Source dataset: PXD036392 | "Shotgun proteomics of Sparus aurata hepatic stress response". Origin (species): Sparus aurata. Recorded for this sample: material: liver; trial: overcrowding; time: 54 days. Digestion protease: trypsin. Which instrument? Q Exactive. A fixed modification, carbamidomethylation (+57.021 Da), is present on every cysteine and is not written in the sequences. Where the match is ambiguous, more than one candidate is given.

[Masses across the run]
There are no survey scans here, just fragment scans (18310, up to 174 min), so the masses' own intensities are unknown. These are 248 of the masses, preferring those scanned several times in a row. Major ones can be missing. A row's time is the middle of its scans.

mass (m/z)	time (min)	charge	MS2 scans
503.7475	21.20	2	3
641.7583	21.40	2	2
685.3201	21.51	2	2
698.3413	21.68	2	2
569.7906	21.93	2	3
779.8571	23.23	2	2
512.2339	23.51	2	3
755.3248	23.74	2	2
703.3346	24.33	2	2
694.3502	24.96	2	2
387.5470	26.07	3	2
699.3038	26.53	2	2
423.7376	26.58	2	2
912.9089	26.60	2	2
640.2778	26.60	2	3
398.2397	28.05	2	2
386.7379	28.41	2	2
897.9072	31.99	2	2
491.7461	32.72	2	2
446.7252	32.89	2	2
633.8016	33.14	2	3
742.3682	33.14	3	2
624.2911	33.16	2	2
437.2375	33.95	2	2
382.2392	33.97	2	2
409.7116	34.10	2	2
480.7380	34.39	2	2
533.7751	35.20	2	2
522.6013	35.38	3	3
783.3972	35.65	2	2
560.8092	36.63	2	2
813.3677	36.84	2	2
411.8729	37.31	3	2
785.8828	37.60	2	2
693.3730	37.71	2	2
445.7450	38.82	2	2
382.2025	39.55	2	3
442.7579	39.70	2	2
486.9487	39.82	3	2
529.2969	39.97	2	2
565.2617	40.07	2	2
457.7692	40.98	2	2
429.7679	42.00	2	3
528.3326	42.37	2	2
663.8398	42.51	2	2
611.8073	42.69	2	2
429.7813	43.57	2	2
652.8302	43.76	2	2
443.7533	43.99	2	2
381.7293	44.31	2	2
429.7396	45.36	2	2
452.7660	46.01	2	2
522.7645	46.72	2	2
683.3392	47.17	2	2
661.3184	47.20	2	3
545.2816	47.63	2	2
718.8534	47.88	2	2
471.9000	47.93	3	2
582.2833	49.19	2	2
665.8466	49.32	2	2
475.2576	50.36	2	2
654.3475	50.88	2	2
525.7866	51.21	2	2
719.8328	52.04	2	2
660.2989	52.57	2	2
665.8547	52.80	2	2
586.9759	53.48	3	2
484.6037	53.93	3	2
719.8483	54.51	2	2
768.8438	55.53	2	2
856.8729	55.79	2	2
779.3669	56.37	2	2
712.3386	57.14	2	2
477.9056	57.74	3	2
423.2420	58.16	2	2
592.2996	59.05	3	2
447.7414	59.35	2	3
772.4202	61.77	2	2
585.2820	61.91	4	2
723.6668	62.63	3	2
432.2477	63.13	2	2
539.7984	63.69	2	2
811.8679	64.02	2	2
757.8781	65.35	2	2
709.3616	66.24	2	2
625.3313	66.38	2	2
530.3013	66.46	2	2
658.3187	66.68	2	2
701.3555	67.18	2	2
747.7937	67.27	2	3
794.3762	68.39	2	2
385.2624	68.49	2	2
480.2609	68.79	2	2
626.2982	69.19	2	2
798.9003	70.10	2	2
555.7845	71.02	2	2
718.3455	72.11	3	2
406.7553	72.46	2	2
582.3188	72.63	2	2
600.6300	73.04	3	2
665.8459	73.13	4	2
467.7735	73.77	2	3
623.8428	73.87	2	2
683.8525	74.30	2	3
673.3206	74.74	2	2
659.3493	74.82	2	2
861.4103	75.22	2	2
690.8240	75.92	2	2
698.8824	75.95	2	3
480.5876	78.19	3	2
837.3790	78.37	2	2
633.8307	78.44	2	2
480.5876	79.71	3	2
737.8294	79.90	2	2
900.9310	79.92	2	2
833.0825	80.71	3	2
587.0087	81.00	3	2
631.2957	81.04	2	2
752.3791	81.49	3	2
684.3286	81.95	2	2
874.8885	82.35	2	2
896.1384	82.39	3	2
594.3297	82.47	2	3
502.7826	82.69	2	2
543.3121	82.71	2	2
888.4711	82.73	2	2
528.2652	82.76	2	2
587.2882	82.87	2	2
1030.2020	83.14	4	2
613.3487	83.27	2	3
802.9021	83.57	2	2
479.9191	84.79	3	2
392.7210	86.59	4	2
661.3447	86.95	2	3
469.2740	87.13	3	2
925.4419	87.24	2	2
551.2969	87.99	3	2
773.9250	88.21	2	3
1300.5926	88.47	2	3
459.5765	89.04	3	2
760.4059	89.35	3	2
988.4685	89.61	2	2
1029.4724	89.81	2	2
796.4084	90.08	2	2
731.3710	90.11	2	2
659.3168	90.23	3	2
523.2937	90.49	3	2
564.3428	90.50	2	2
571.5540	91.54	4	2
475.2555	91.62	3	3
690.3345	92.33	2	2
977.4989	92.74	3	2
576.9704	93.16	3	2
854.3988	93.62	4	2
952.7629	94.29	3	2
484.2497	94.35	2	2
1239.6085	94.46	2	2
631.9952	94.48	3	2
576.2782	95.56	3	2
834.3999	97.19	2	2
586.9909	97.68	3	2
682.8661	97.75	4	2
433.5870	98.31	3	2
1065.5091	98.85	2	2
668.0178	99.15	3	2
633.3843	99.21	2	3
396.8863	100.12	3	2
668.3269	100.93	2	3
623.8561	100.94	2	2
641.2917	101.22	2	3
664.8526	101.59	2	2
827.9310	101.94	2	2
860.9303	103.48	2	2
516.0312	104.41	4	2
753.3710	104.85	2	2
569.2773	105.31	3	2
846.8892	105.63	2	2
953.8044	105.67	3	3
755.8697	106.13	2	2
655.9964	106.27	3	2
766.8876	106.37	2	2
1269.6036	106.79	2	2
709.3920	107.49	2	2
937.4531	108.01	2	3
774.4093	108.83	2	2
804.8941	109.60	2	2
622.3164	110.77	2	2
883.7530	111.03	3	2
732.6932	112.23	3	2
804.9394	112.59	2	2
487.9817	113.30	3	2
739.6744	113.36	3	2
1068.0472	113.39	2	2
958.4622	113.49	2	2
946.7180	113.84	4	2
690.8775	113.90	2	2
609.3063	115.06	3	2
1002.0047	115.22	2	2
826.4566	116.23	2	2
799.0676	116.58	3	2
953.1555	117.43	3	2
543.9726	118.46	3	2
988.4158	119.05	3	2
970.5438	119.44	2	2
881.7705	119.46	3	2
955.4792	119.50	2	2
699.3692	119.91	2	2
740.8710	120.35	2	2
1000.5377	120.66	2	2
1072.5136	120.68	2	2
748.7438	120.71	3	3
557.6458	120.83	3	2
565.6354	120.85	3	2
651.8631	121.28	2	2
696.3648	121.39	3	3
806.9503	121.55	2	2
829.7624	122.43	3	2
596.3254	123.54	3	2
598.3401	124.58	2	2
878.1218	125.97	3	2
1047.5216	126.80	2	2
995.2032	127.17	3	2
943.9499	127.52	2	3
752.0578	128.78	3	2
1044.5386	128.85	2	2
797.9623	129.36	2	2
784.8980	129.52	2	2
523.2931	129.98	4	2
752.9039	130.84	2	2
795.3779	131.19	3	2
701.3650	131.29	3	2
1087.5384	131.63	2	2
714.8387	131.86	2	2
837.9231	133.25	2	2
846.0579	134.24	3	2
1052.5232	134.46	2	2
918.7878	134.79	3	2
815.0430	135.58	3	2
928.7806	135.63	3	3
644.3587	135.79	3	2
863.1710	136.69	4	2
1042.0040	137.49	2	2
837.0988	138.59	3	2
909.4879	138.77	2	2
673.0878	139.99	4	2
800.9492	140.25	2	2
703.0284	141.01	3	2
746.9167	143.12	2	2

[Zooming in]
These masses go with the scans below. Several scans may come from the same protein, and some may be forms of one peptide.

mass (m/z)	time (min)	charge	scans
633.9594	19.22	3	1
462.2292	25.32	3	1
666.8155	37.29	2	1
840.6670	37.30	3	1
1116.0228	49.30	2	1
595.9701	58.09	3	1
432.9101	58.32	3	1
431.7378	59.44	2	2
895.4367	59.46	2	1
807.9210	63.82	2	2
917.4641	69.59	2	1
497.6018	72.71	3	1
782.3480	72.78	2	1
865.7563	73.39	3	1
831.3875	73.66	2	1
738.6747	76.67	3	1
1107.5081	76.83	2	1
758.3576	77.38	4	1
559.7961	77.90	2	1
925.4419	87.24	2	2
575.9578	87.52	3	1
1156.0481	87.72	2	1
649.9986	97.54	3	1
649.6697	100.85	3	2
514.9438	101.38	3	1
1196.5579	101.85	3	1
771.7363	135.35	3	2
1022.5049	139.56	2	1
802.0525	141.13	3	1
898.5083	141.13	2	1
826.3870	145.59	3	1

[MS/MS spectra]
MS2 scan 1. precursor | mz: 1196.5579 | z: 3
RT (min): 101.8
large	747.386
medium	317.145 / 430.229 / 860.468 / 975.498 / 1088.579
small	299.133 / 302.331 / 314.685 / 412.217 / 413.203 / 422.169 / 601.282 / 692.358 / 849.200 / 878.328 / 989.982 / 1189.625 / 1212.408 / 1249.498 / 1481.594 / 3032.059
Ions assigned: {"b3-H2O": 299.133, "b3": 317.145, "b4-H2O": 412.217, "b4-NH3": 413.203, "b4": 430.229, "internal PSSTEV": 601.282, "y7": 747.386, "y8": 860.468, "y9": 975.498, "y10": 1088.579, "y11": 1189.625}
Best match: TSQLPAEECQYSSPVTDTTSTDTIDIPSSTEVK
Conf.: 90%

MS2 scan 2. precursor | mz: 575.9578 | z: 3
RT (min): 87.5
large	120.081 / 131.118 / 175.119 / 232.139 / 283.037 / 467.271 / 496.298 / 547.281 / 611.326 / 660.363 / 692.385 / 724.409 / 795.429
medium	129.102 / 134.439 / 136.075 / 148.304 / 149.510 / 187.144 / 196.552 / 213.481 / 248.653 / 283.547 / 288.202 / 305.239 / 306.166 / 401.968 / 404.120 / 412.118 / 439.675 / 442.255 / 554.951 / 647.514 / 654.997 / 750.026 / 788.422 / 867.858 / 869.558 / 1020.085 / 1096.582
Ions assigned: {"y1": 175.119, "y4²⁺": 248.653, "y2": 288.202, "y5²⁺": 306.166, "internal CDQ": 404.120, "y4": 496.298, "y5": 611.326, "y6": 724.409, "y10": 1096.582}
Best match: ICDQISDAVLDAHLR
Conf.: 90%

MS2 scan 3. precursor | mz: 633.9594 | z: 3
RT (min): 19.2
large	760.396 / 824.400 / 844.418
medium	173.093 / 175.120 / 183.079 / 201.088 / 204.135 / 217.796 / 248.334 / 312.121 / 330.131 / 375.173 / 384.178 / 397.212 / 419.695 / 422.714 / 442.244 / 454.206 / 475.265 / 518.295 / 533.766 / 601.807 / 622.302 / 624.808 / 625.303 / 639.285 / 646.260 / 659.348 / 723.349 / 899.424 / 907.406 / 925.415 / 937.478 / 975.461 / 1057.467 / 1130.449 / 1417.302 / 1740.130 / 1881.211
Ions assigned: {"b6-H2O²⁺": 375.173, "b6²⁺": 384.178, "b7²⁺": 419.695, "y8²⁺": 422.714, "b8-H2O²⁺": 454.206, "y5": 518.295, "b5": 639.285, "y8": 844.418, "b8-H2O": 907.406, "b8": 925.415, "y9": 975.461}
Best match: ERHTDQASMPDNTAAQK
Conf.: 90%

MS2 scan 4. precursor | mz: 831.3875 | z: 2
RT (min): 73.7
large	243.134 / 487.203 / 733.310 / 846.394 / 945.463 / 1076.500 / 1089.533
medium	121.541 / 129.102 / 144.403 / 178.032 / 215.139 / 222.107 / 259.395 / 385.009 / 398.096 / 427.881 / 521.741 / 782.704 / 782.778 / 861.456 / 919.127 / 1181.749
Ions assigned: {"y1-H2O": 129.102, "a2": 215.139, "b2": 243.134, "b4": 487.203, "y6": 733.310, "y7": 846.394, "y8": 945.463, "y9": 1076.500}
Best match: IEEDVMVLDDQNNK
Conf.: 90%

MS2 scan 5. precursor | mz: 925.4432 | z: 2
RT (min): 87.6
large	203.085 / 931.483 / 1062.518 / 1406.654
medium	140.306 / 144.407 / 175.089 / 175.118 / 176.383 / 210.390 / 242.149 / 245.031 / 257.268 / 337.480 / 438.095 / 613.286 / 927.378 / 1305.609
Ions assigned: {"a2": 175.089, "y1": 175.118, "b2": 203.085, "internal LQ": 242.149, "y8": 931.483, "y9": 1062.518, "y11": 1305.609, "y12": 1406.654}
Best match: AMLQTDQMNVELTAER
Conf.: 90%

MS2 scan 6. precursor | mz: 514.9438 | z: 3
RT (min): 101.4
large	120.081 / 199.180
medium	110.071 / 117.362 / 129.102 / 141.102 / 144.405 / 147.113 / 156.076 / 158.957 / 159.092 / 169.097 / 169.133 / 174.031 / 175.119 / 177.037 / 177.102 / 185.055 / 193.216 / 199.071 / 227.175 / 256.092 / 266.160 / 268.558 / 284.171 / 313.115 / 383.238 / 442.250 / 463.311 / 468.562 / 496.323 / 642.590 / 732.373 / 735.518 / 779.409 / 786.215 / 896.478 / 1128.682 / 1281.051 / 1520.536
Ions assigned: {"H immonium": 110.071, "F immonium": 120.081, "y1-H2O": 129.102, "y1": 147.113, "a2": 199.180, "b2": 227.175, "y2-H2O": 266.160, "y2": 284.171, "y3": 383.238, "y4": 496.323, "y8": 896.478}
Best match: LLDTGFGDDLLVHK
Conf.: 90%

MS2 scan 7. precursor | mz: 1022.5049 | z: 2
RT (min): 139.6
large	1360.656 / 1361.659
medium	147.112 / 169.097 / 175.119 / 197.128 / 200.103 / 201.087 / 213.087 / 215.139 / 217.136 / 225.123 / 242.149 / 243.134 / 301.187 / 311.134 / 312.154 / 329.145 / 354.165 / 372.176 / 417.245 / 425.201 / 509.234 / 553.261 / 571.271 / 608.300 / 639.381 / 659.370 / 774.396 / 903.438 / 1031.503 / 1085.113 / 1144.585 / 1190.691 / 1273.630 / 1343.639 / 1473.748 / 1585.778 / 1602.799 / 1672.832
Ions assigned: {"y1": 175.119, "internal AQ": 200.103, "internal EA": 201.087, "a2": 215.139, "b2-H2O": 225.123, "internal QL": 242.149, "b2": 243.134, "internal EAQ-H2O": 311.134, "internal EAQ": 329.145, "b3-H2O": 354.165, "b3": 372.176, "y3": 417.245, "b4-H2O": 425.201, "b5-H2O": 553.261, "b5": 571.271, "y5": 659.370, "y6": 774.396, "y7": 903.438, "y8": 1031.503, "y9": 1144.585, "y10": 1273.630, "y11-NH3": 1343.639, "y11": 1360.656, "y11 iso1": 1361.659, "y12": 1473.748, "y14": 1672.832}
Best match: ELEAQLSELQEDLELER
Conf.: 99%

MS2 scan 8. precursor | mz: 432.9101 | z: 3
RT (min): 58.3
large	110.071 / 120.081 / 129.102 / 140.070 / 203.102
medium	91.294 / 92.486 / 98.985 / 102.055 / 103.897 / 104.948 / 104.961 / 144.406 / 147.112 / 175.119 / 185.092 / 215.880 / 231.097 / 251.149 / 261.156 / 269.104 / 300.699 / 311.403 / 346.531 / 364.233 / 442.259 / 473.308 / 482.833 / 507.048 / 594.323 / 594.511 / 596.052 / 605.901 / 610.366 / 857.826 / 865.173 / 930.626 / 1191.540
Ions assigned: {"E immonium": 102.055, "H immonium": 110.071, "y1-H2O": 129.102, "y1": 147.112, "a2": 203.102, "b2": 231.097, "y2": 261.156, "internal LLH": 364.233, "y4": 473.308, "y5": 610.366}
Best match: TETELLHIVNK
Conf.: 99%

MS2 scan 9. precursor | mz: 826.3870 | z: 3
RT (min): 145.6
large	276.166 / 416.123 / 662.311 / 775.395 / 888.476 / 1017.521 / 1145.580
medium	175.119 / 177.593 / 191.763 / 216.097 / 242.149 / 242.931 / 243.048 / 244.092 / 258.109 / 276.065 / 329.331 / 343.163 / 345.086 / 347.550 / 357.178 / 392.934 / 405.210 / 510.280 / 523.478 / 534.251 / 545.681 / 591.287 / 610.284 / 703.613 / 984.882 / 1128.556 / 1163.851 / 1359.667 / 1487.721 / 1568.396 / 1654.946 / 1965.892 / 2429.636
Ions assigned: {"y1": 175.119, "internal SQ": 216.097, "internal QL": 242.149, "internal QD": 244.092, "internal QE": 258.109, "b2": 276.065, "y2": 276.166, "internal QDV": 343.163, "b3-H2O": 345.086, "internal LQD": 357.178, "y3": 405.210, "b4-H2O": 416.123, "y4": 534.251, "y5": 662.311, "y6": 775.395, "y7": 888.476, "y8": 1017.521, "y9-NH3": 1128.556, "y9": 1145.580, "y11": 1359.667, "y12": 1487.721}
Best match: DCSAVESQLQDVQELLQEETR
Conf.: 99%

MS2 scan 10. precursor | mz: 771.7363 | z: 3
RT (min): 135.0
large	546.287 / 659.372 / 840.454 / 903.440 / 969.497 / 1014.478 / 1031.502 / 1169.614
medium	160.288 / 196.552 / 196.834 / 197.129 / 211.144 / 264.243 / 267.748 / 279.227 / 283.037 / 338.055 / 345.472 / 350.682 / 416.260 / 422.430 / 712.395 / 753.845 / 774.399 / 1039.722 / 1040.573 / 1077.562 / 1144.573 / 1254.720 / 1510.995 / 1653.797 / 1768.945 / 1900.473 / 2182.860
Relative to scan 7, the neutral mass is about 269.19 Da heavier. Recurring here: that scan's y5, y6, y7, y8 and y9. Shifted by that mass: scan 7's b5 to 840.454 (b7 here).
Ions assigned: {"y4": 546.287, "y5": 659.372, "b6": 712.395, "y6": 774.399, "b7": 840.454, "y7": 903.440, "y8-NH3": 1014.478, "y8": 1031.502, "b9": 1040.573, "y9": 1144.573, "b10": 1169.614}
Best match: IRELEAQLSELQEDLELER
Conf.: 99%

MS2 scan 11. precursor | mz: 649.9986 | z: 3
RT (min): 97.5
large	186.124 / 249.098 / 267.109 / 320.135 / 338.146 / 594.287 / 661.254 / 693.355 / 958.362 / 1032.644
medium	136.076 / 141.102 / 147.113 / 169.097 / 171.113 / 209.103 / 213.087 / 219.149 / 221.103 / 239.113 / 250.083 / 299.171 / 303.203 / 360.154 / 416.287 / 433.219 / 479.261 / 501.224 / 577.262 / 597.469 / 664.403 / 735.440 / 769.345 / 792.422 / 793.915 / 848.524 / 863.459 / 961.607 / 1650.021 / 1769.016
Ions assigned: {"y1": 147.113, "b2": 171.113, "b3": 299.171, "internal PDF": 360.154, "y4": 479.261, "y5-NH3": 577.262, "y5": 594.287, "y6": 693.355, "y7": 792.422, "y8": 863.459}
Best match: IGQPAPDFSATAVVN[Deamidated]GQFK
Conf.: 90%

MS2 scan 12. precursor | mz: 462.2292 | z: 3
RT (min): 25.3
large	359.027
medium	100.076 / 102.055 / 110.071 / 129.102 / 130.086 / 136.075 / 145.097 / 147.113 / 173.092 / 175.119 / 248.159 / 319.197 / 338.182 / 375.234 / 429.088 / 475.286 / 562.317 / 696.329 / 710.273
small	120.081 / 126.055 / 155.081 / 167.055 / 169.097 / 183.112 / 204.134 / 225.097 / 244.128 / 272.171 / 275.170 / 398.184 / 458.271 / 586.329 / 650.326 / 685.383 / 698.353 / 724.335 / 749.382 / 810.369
Ions assigned: {"E immonium": 102.055, "H immonium": 110.071, "a2": 129.102, "y1-NH3": 130.086, "y1": 147.113, "a3": 244.128, "y2": 248.159, "y3": 319.197, "y5": 475.286, "y6": 562.317, "b7": 710.273}
Best match: VGDHEDGLSGVATK
Conf.: 90%

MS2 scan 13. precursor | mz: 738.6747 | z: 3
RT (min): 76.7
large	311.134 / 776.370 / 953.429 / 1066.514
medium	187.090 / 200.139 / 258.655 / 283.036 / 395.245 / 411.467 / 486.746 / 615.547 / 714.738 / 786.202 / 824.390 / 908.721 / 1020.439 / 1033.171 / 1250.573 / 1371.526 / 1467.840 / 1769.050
Ions assigned: {"y2-H2O": 200.139, "b3": 311.134, "y7": 776.370, "b7": 824.390, "b8": 953.429, "y9": 1020.439, "b9": 1066.514}
Best match: [Gln->pyro-Glu]-QAQLERDELQDEMNNQAAK
Conf.: 90%

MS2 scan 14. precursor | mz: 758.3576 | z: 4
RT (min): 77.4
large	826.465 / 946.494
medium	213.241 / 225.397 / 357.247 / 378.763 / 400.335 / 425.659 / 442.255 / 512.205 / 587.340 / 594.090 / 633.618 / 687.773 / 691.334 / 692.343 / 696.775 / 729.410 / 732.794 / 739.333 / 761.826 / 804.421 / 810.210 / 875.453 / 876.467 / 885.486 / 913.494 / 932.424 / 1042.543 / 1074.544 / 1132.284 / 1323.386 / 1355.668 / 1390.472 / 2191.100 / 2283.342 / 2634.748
Ions assigned: {"y3": 357.247, "y5": 587.340, "b12-H2O²⁺": 687.773, "b12²⁺": 696.775, "y7": 729.410, "y8": 826.465, "y9": 913.494, "y19-H2O²⁺": 946.494, "y10": 1042.543, "y13": 1355.668}
Best match: ECHDHEDTPVTAAVLPDTESPAATEPLK
Conf.: 90%

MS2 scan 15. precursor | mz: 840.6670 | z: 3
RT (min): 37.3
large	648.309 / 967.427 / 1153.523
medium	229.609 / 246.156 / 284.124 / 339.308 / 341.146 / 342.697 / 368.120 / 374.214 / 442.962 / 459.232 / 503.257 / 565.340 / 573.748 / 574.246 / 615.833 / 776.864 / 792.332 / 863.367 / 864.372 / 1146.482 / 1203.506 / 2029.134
Ions assigned: {"y2": 246.156, "internal EPG": 284.124, "internal EPGG": 341.146, "y4": 374.214, "y5": 503.257, "y11²⁺": 573.748, "y11²⁺ iso1": 574.246, "y7": 792.332, "y8": 863.367, "y8 iso1": 864.372, "y11": 1146.482, "y12": 1203.506}
Best match: EEPGGGGGGGGQEDMGPGEACEEGAAR selected as M+2
Conf.: 90%

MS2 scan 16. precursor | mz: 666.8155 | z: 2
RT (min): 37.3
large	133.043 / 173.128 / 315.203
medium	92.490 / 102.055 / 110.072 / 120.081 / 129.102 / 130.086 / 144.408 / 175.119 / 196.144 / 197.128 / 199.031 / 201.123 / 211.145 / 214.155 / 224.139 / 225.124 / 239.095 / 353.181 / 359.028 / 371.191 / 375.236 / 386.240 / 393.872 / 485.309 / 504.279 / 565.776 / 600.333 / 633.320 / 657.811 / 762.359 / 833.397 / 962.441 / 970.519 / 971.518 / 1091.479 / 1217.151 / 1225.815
Ions assigned: {"E immonium": 102.055, "y1": 175.119, "a2": 214.155, "b2-H2O": 224.139, "b2-NH3": 225.124, "b3-H2O": 353.181, "b3": 371.191, "y3": 375.236, "y4": 504.279, "y5": 633.320, "p-H2O²⁺": 657.811, "y6": 762.359, "y7": 833.397, "y8": 962.441, "y9": 1091.479}
Best match: QLEEAEEEVTR
Conf.: 99%

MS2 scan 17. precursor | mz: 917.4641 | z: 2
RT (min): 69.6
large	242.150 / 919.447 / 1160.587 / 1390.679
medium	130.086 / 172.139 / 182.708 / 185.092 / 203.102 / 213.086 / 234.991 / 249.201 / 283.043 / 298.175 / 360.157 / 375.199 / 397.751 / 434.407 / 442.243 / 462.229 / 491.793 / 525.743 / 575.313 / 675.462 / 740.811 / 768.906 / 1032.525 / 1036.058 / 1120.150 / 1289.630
Ions assigned: {"b2-H2O": 185.092, "b2": 203.102, "internal LQ": 242.150, "b3-H2O": 298.175, "y3": 375.199, "y4": 462.229, "y5": 575.313, "y8": 919.447, "y9": 1032.525, "y10": 1160.587, "y11": 1289.630, "y12": 1390.679}
Best match: TTLQTEQLNTELSAER
Conf.: 99%

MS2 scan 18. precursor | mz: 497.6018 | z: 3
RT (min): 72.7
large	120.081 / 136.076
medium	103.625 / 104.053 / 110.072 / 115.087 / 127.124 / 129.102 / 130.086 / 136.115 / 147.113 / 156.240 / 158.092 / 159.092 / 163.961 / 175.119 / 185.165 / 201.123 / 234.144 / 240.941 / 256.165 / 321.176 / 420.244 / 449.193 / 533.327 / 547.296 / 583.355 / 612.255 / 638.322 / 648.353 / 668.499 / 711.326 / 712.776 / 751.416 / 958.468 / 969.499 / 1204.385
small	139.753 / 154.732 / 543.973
Ions assigned: {"M immonium": 104.053, "y1-H2O": 129.102, "y1-NH3": 130.086, "y1": 147.113, "y2": 234.144, "y3": 321.176, "y4": 420.244, "y5": 533.327, "b5": 583.355, "y6": 648.353, "b8": 958.468}
Best match: LLRAEMEDLVSSK
Conf.: 99%

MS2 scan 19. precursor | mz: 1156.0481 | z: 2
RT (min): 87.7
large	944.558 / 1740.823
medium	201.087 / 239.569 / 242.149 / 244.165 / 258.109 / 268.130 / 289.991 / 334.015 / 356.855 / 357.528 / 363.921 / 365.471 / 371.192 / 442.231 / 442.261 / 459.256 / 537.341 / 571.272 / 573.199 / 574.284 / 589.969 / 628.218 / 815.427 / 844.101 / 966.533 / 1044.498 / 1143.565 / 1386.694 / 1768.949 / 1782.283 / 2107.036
Ions assigned: {"b2": 201.087, "internal IQ": 242.149, "y2": 244.165, "internal QE": 258.109, "internal EIQ": 371.192, "b4": 442.231, "y4": 459.256, "b5": 571.272, "y5": 574.284, "y8": 815.427, "y10": 1044.498, "y11": 1143.565, "y16": 1740.823}
Best match: AEIQEPEELEVNDGALDTNPK
Conf.: 90%

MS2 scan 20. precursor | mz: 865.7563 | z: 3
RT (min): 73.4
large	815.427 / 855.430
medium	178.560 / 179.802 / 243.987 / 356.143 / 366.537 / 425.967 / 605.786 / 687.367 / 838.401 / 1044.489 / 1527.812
Compared with scan 19, the neutral mass is about 284.17 Da heavier. The peaks in common include that scan's y8 and y10. Moved by the same mass: that scan's b5 to 855.430 (b7 here).
Ions assigned: {"internal EPE": 356.143, "b10²⁺": 605.786, "y6": 687.367, "y8": 815.427, "b7-NH3": 838.401, "b7": 855.430, "y10": 1044.489}
Best match: QRAEIQEPEELEVNDGALDTNPK
Conf.: 60%

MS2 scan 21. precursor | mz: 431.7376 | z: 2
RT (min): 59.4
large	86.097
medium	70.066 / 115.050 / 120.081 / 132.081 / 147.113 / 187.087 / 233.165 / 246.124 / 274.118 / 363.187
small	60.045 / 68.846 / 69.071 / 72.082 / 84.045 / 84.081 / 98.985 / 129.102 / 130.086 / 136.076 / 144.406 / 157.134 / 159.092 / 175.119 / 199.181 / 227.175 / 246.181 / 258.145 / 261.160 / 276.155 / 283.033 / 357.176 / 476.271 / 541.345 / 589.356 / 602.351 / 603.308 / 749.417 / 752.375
Ions assigned: {"a1": 60.045, "E-H2O immonium": 84.045, "K-NH3 immonium": 84.081, "L/I immonium": 86.097, "y1-H2O": 129.102, "y1-NH3": 130.086, "y1": 147.113, "W immonium": 159.092, "internal II-CO": 199.181, "internal II": 227.175, "a2": 246.124, "y2-H2O": 258.145, "b2": 274.118, "y2": 276.155, "y3": 363.187, "y4": 476.271, "y5": 589.356}
Best match: SWIISEK
Conf.: 95%

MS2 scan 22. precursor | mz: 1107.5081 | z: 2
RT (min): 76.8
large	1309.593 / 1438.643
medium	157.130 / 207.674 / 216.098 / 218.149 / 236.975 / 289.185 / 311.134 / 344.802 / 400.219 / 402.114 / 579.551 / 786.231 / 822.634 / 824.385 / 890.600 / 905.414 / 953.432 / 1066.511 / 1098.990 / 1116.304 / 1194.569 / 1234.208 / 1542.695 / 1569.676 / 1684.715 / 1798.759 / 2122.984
Same neutral mass as scan 13, in a different charge state and at about the same time. The peaks in common include that scan's b3, b7, b8 and b9.
Ions assigned: {"y2": 218.149, "y3": 289.185, "b3": 311.134, "y4-NH3": 400.219, "b7": 824.385, "y8": 905.414, "b8": 953.432, "b9": 1066.511, "p-NH3²⁺": 1098.990, "b10": 1194.569, "b11": 1309.593, "b12": 1438.643, "b13": 1569.676}
Best match: [Gln->pyro-Glu]-QAQLERDELQDEMNNQAAK
Conf.: 99%

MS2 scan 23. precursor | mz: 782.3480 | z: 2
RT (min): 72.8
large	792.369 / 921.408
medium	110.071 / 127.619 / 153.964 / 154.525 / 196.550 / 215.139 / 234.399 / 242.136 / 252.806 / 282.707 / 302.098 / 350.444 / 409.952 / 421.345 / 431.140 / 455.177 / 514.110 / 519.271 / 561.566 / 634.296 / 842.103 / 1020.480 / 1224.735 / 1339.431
Ions assigned: {"a2": 215.139, "internal DDA": 302.098, "b4-H2O": 455.177, "y4": 519.271, "y5": 634.296, "y7": 792.369, "y8": 921.408, "y9": 1020.480}
Best match: ELDDAVESADVMNR
Conf.: 90%

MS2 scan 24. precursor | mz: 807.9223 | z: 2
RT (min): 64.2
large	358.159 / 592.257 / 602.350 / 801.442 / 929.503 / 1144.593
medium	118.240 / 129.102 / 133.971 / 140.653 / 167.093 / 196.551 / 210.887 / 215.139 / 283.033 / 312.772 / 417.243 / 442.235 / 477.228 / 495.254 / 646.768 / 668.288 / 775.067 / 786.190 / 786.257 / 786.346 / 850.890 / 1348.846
Ions assigned: {"y1-H2O": 129.102, "a2": 215.139, "b3": 358.159, "y6": 602.350, "y8": 801.442, "y9": 929.503, "y11": 1144.593}
Best match: IEDLSQQAQLAAAEK
Conf.: 90%

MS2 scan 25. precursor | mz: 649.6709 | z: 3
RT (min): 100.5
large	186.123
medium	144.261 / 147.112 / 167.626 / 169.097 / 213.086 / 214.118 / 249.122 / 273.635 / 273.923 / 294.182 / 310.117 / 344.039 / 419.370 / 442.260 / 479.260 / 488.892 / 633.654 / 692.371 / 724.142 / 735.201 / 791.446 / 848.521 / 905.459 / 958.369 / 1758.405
Compared with scan 11, this peptide measures about 0.98 Da lighter. The peaks in common include that scan's y1 and y4. Moved by the same mass: scan 11's y6 to 692.371, y7 to 791.446.
Ions assigned: {"y1": 147.112, "y2": 294.182, "y4": 479.260, "y6": 692.371, "y7": 791.446}
Best match: IGQPAPDFSATAVVNGQFK
Conf.: 90%

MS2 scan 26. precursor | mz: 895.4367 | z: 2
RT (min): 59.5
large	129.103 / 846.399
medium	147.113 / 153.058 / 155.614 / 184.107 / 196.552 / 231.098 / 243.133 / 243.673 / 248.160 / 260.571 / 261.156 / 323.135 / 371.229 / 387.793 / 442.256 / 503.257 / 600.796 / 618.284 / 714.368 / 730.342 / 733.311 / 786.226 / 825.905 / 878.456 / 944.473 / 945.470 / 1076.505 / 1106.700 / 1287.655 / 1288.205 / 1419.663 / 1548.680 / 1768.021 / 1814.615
Against scan 4, the neutral mass is about 128.10 Da heavier. Shared peaks include scan 4's y6, y7, y8 and y9. Moved by the same mass: that scan's b2 to 371.229 (b3 here).
Ions assigned: {"y1-H2O": 129.103, "y1": 147.113, "internal IE": 243.133, "y2": 261.156, "b3": 371.229, "y4": 503.257, "y5": 618.284, "b6": 714.368, "y6": 733.311, "y7": 846.399, "b8": 944.473, "y8": 945.470, "y9": 1076.505, "y13": 1548.680}
Best match: KIEEDVMVLDDQNNK
Conf.: 99%

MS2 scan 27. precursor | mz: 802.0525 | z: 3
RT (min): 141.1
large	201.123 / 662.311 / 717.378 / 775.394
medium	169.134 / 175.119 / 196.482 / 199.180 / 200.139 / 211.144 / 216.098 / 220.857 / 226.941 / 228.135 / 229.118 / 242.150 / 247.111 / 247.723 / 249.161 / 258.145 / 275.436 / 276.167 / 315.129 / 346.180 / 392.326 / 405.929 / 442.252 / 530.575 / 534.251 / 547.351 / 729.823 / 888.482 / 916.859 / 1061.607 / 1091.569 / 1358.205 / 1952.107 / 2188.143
Ions assigned: {"y1": 175.119, "a2": 201.123, "b2": 229.118, "y2": 276.167, "internal QDA": 315.129, "y4": 534.251, "y5": 662.311, "y6": 775.394, "y7": 888.482}
Best match: DLSATESQLQDAQELLQEETR
Conf.: 90%

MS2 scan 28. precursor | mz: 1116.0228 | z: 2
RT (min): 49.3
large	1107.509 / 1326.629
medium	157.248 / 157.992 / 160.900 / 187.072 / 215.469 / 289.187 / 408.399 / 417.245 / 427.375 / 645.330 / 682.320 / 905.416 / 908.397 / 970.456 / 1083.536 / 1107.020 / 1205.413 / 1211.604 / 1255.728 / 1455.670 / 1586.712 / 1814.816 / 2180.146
Against scan 22, the neutral mass is about 17.03 Da heavier. Recurring here: that scan's y3 and y8. Moved by the same mass: that scan's b8 to 970.456, b9 to 1083.536, b10 to 1211.604, b11 to 1326.629, b12 to 1455.670.
Ions assigned: {"y3": 289.187, "y4": 417.245, "y6": 645.330, "y8": 905.416, "b8": 970.456, "b9": 1083.536, "p-H2O²⁺": 1107.020, "p-NH3²⁺": 1107.509, "b10": 1211.604, "b11": 1326.629, "b12": 1455.670, "b13": 1586.712}
Best match: QAQLERDELQDEMNNQAAK
Conf.: 90%

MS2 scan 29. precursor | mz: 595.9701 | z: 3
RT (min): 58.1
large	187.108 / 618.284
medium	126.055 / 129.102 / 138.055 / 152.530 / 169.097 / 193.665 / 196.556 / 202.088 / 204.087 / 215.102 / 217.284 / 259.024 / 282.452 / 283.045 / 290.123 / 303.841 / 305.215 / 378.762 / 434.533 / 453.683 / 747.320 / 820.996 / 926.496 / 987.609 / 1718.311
Ions assigned: {"y6": 618.284, "y7": 747.320, "b8": 926.496}
Best match: KLEQEALNLEGAEEGR
Conf.: 60%

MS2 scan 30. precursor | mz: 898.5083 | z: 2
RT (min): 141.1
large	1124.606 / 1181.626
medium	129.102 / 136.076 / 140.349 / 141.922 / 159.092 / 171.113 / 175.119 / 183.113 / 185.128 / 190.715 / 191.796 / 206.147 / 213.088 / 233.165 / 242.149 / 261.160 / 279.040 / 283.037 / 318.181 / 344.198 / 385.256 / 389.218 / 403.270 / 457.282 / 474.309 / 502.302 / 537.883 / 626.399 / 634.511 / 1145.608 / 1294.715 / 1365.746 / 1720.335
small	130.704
Ions assigned: {"internal GL": 171.113, "y1": 175.119, "internal LA": 185.128, "a2": 233.165, "internal GLA": 242.149, "b2": 261.160, "b3": 318.181, "y3": 385.256, "internal FGLA": 389.218, "a5": 474.309, "b5": 502.302, "y6": 626.399, "y11": 1124.606, "y12": 1181.626, "y13": 1294.715, "y14": 1365.746}
Best match: LFGLALGPASQDAGLPIR
Conf.: 99%

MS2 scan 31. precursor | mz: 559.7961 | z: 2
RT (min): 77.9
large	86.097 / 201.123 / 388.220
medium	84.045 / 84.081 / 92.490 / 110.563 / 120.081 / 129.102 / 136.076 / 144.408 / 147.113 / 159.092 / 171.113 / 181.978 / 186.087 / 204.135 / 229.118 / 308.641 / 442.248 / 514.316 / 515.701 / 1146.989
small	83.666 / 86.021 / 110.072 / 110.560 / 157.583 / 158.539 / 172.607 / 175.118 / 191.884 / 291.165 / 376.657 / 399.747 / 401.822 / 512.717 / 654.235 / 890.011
Ions assigned: {"K-NH3 immonium": 84.081, "L/I immonium": 86.097, "F immonium": 120.081, "y1-H2O": 129.102, "y1": 147.113, "internal AN": 186.087, "a2": 201.123, "y2": 204.135, "b2": 229.118, "y3": 291.165, "y4": 388.220}
Best match: DLANAFVPSGK
Conf.: 90%

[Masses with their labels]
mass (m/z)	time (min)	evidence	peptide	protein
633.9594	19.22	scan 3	ERHTDQASMPDNTAAQK	MYH9
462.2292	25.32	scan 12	VGDHEDGLSGVATK	stbd1
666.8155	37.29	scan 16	QLEEAEEEVTR	a variant or close relative of MYH9
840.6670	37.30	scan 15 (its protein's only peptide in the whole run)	EEPGGGGGGGGQEDMGPGEACEEGAAR selected as M+2	GSPT1 (rests on one peptide)
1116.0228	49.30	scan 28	QAQLERDELQDEMNNQAAK	MYH9
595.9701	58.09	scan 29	KLEQEALNLEGAEEGR (uncertain)	a variant or close relative of MYH9, if the peptide is right
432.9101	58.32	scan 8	TETELLHIVNK	MAT1A
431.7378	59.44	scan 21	SWIISEK	ASAH1
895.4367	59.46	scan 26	KIEEDVMVLDDQNNK	MYH9
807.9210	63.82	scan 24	IEDLSQQAQLAAAEK	ptges3b
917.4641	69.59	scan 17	TTLQTEQLNTELSAER	a variant or close relative of MYH9
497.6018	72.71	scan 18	LLRAEMEDLVSSK	MYH9
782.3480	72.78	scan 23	ELDDAVESADVMNR	a variant or close relative of MYH9
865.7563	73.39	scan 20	QRAEIQEPEELEVNDGALDTNPK (uncertain)	gyg2, if the peptide is right
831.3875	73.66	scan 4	IEEDVMVLDDQNNK	MYH9
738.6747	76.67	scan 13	[Gln->pyro-Glu]-QAQLERDELQDEMNNQAAK	MYH9
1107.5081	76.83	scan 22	[Gln->pyro-Glu]-QAQLERDELQDEMNNQAAK	MYH9
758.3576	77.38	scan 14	ECHDHEDTPVTAAVLPDTESPAATEPLK	IMMT
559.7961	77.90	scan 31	DLANAFVPSGK	ASAH1
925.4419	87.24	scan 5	AMLQTDQMNVELTAER	MYH9
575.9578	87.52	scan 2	ICDQISDAVLDAHLR	MAT1A
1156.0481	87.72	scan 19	AEIQEPEELEVNDGALDTNPK	gyg2
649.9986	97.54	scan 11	IGQPAPDFSATAVVN[Deamidated]GQFK	prdx2
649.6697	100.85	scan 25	IGQPAPDFSATAVVNGQFK	prdx2
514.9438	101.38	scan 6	LLDTGFGDDLLVHK	stbd1
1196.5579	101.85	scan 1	TSQLPAEECQYSSPVTDTTSTDTIDIPSSTEVK	stbd1
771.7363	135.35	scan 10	IRELEAQLSELQEDLELER	MYH9
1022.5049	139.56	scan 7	ELEAQLSELQEDLELER	MYH9
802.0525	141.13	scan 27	DLSATESQLQDAQELLQEETR	a variant or close relative of MYH9
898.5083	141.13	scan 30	LFGLALGPASQDAGLPIR	IMMT
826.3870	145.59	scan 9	DCSAVESQLQDVQELLQEETR	MYH9

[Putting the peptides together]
- Scans 1, 6 and 12: 3 peptides of Starch-binding domain-containing protein 1 (stbd1, A0A671W389). These scans cover residues 466-479, 1060-1092 and 1197-1210 of its 1215 residues.
- Scans 2 and 8: 2 peptides of S-adenosylmethionine synthase (MAT1A, A0A671YP32). These scans cover residues 33-47 and 341-351 of its 395 residues.
- Scans 3, 4, 5, 7, 9, 10, 13, 16, 17, 18, 22, 23, 26, 27 and 28: 13 peptides of Myosin-9 (MYH9, A0A671YF98) or of its close relatives. Scan 29 may belong here too.
- Scans 14 and 30: 2 peptides of MICOS complex subunit MIC60 (IMMT, A0A671VUM2). These scans cover residues 81-98 and 177-204 of its 759 residues.
- Scans 21 and 31: 2 peptides of Acid ceramidase (ASAH1, A0A671Y9I3). These scans cover residues 79-89 and 172-178 of its 390 residues.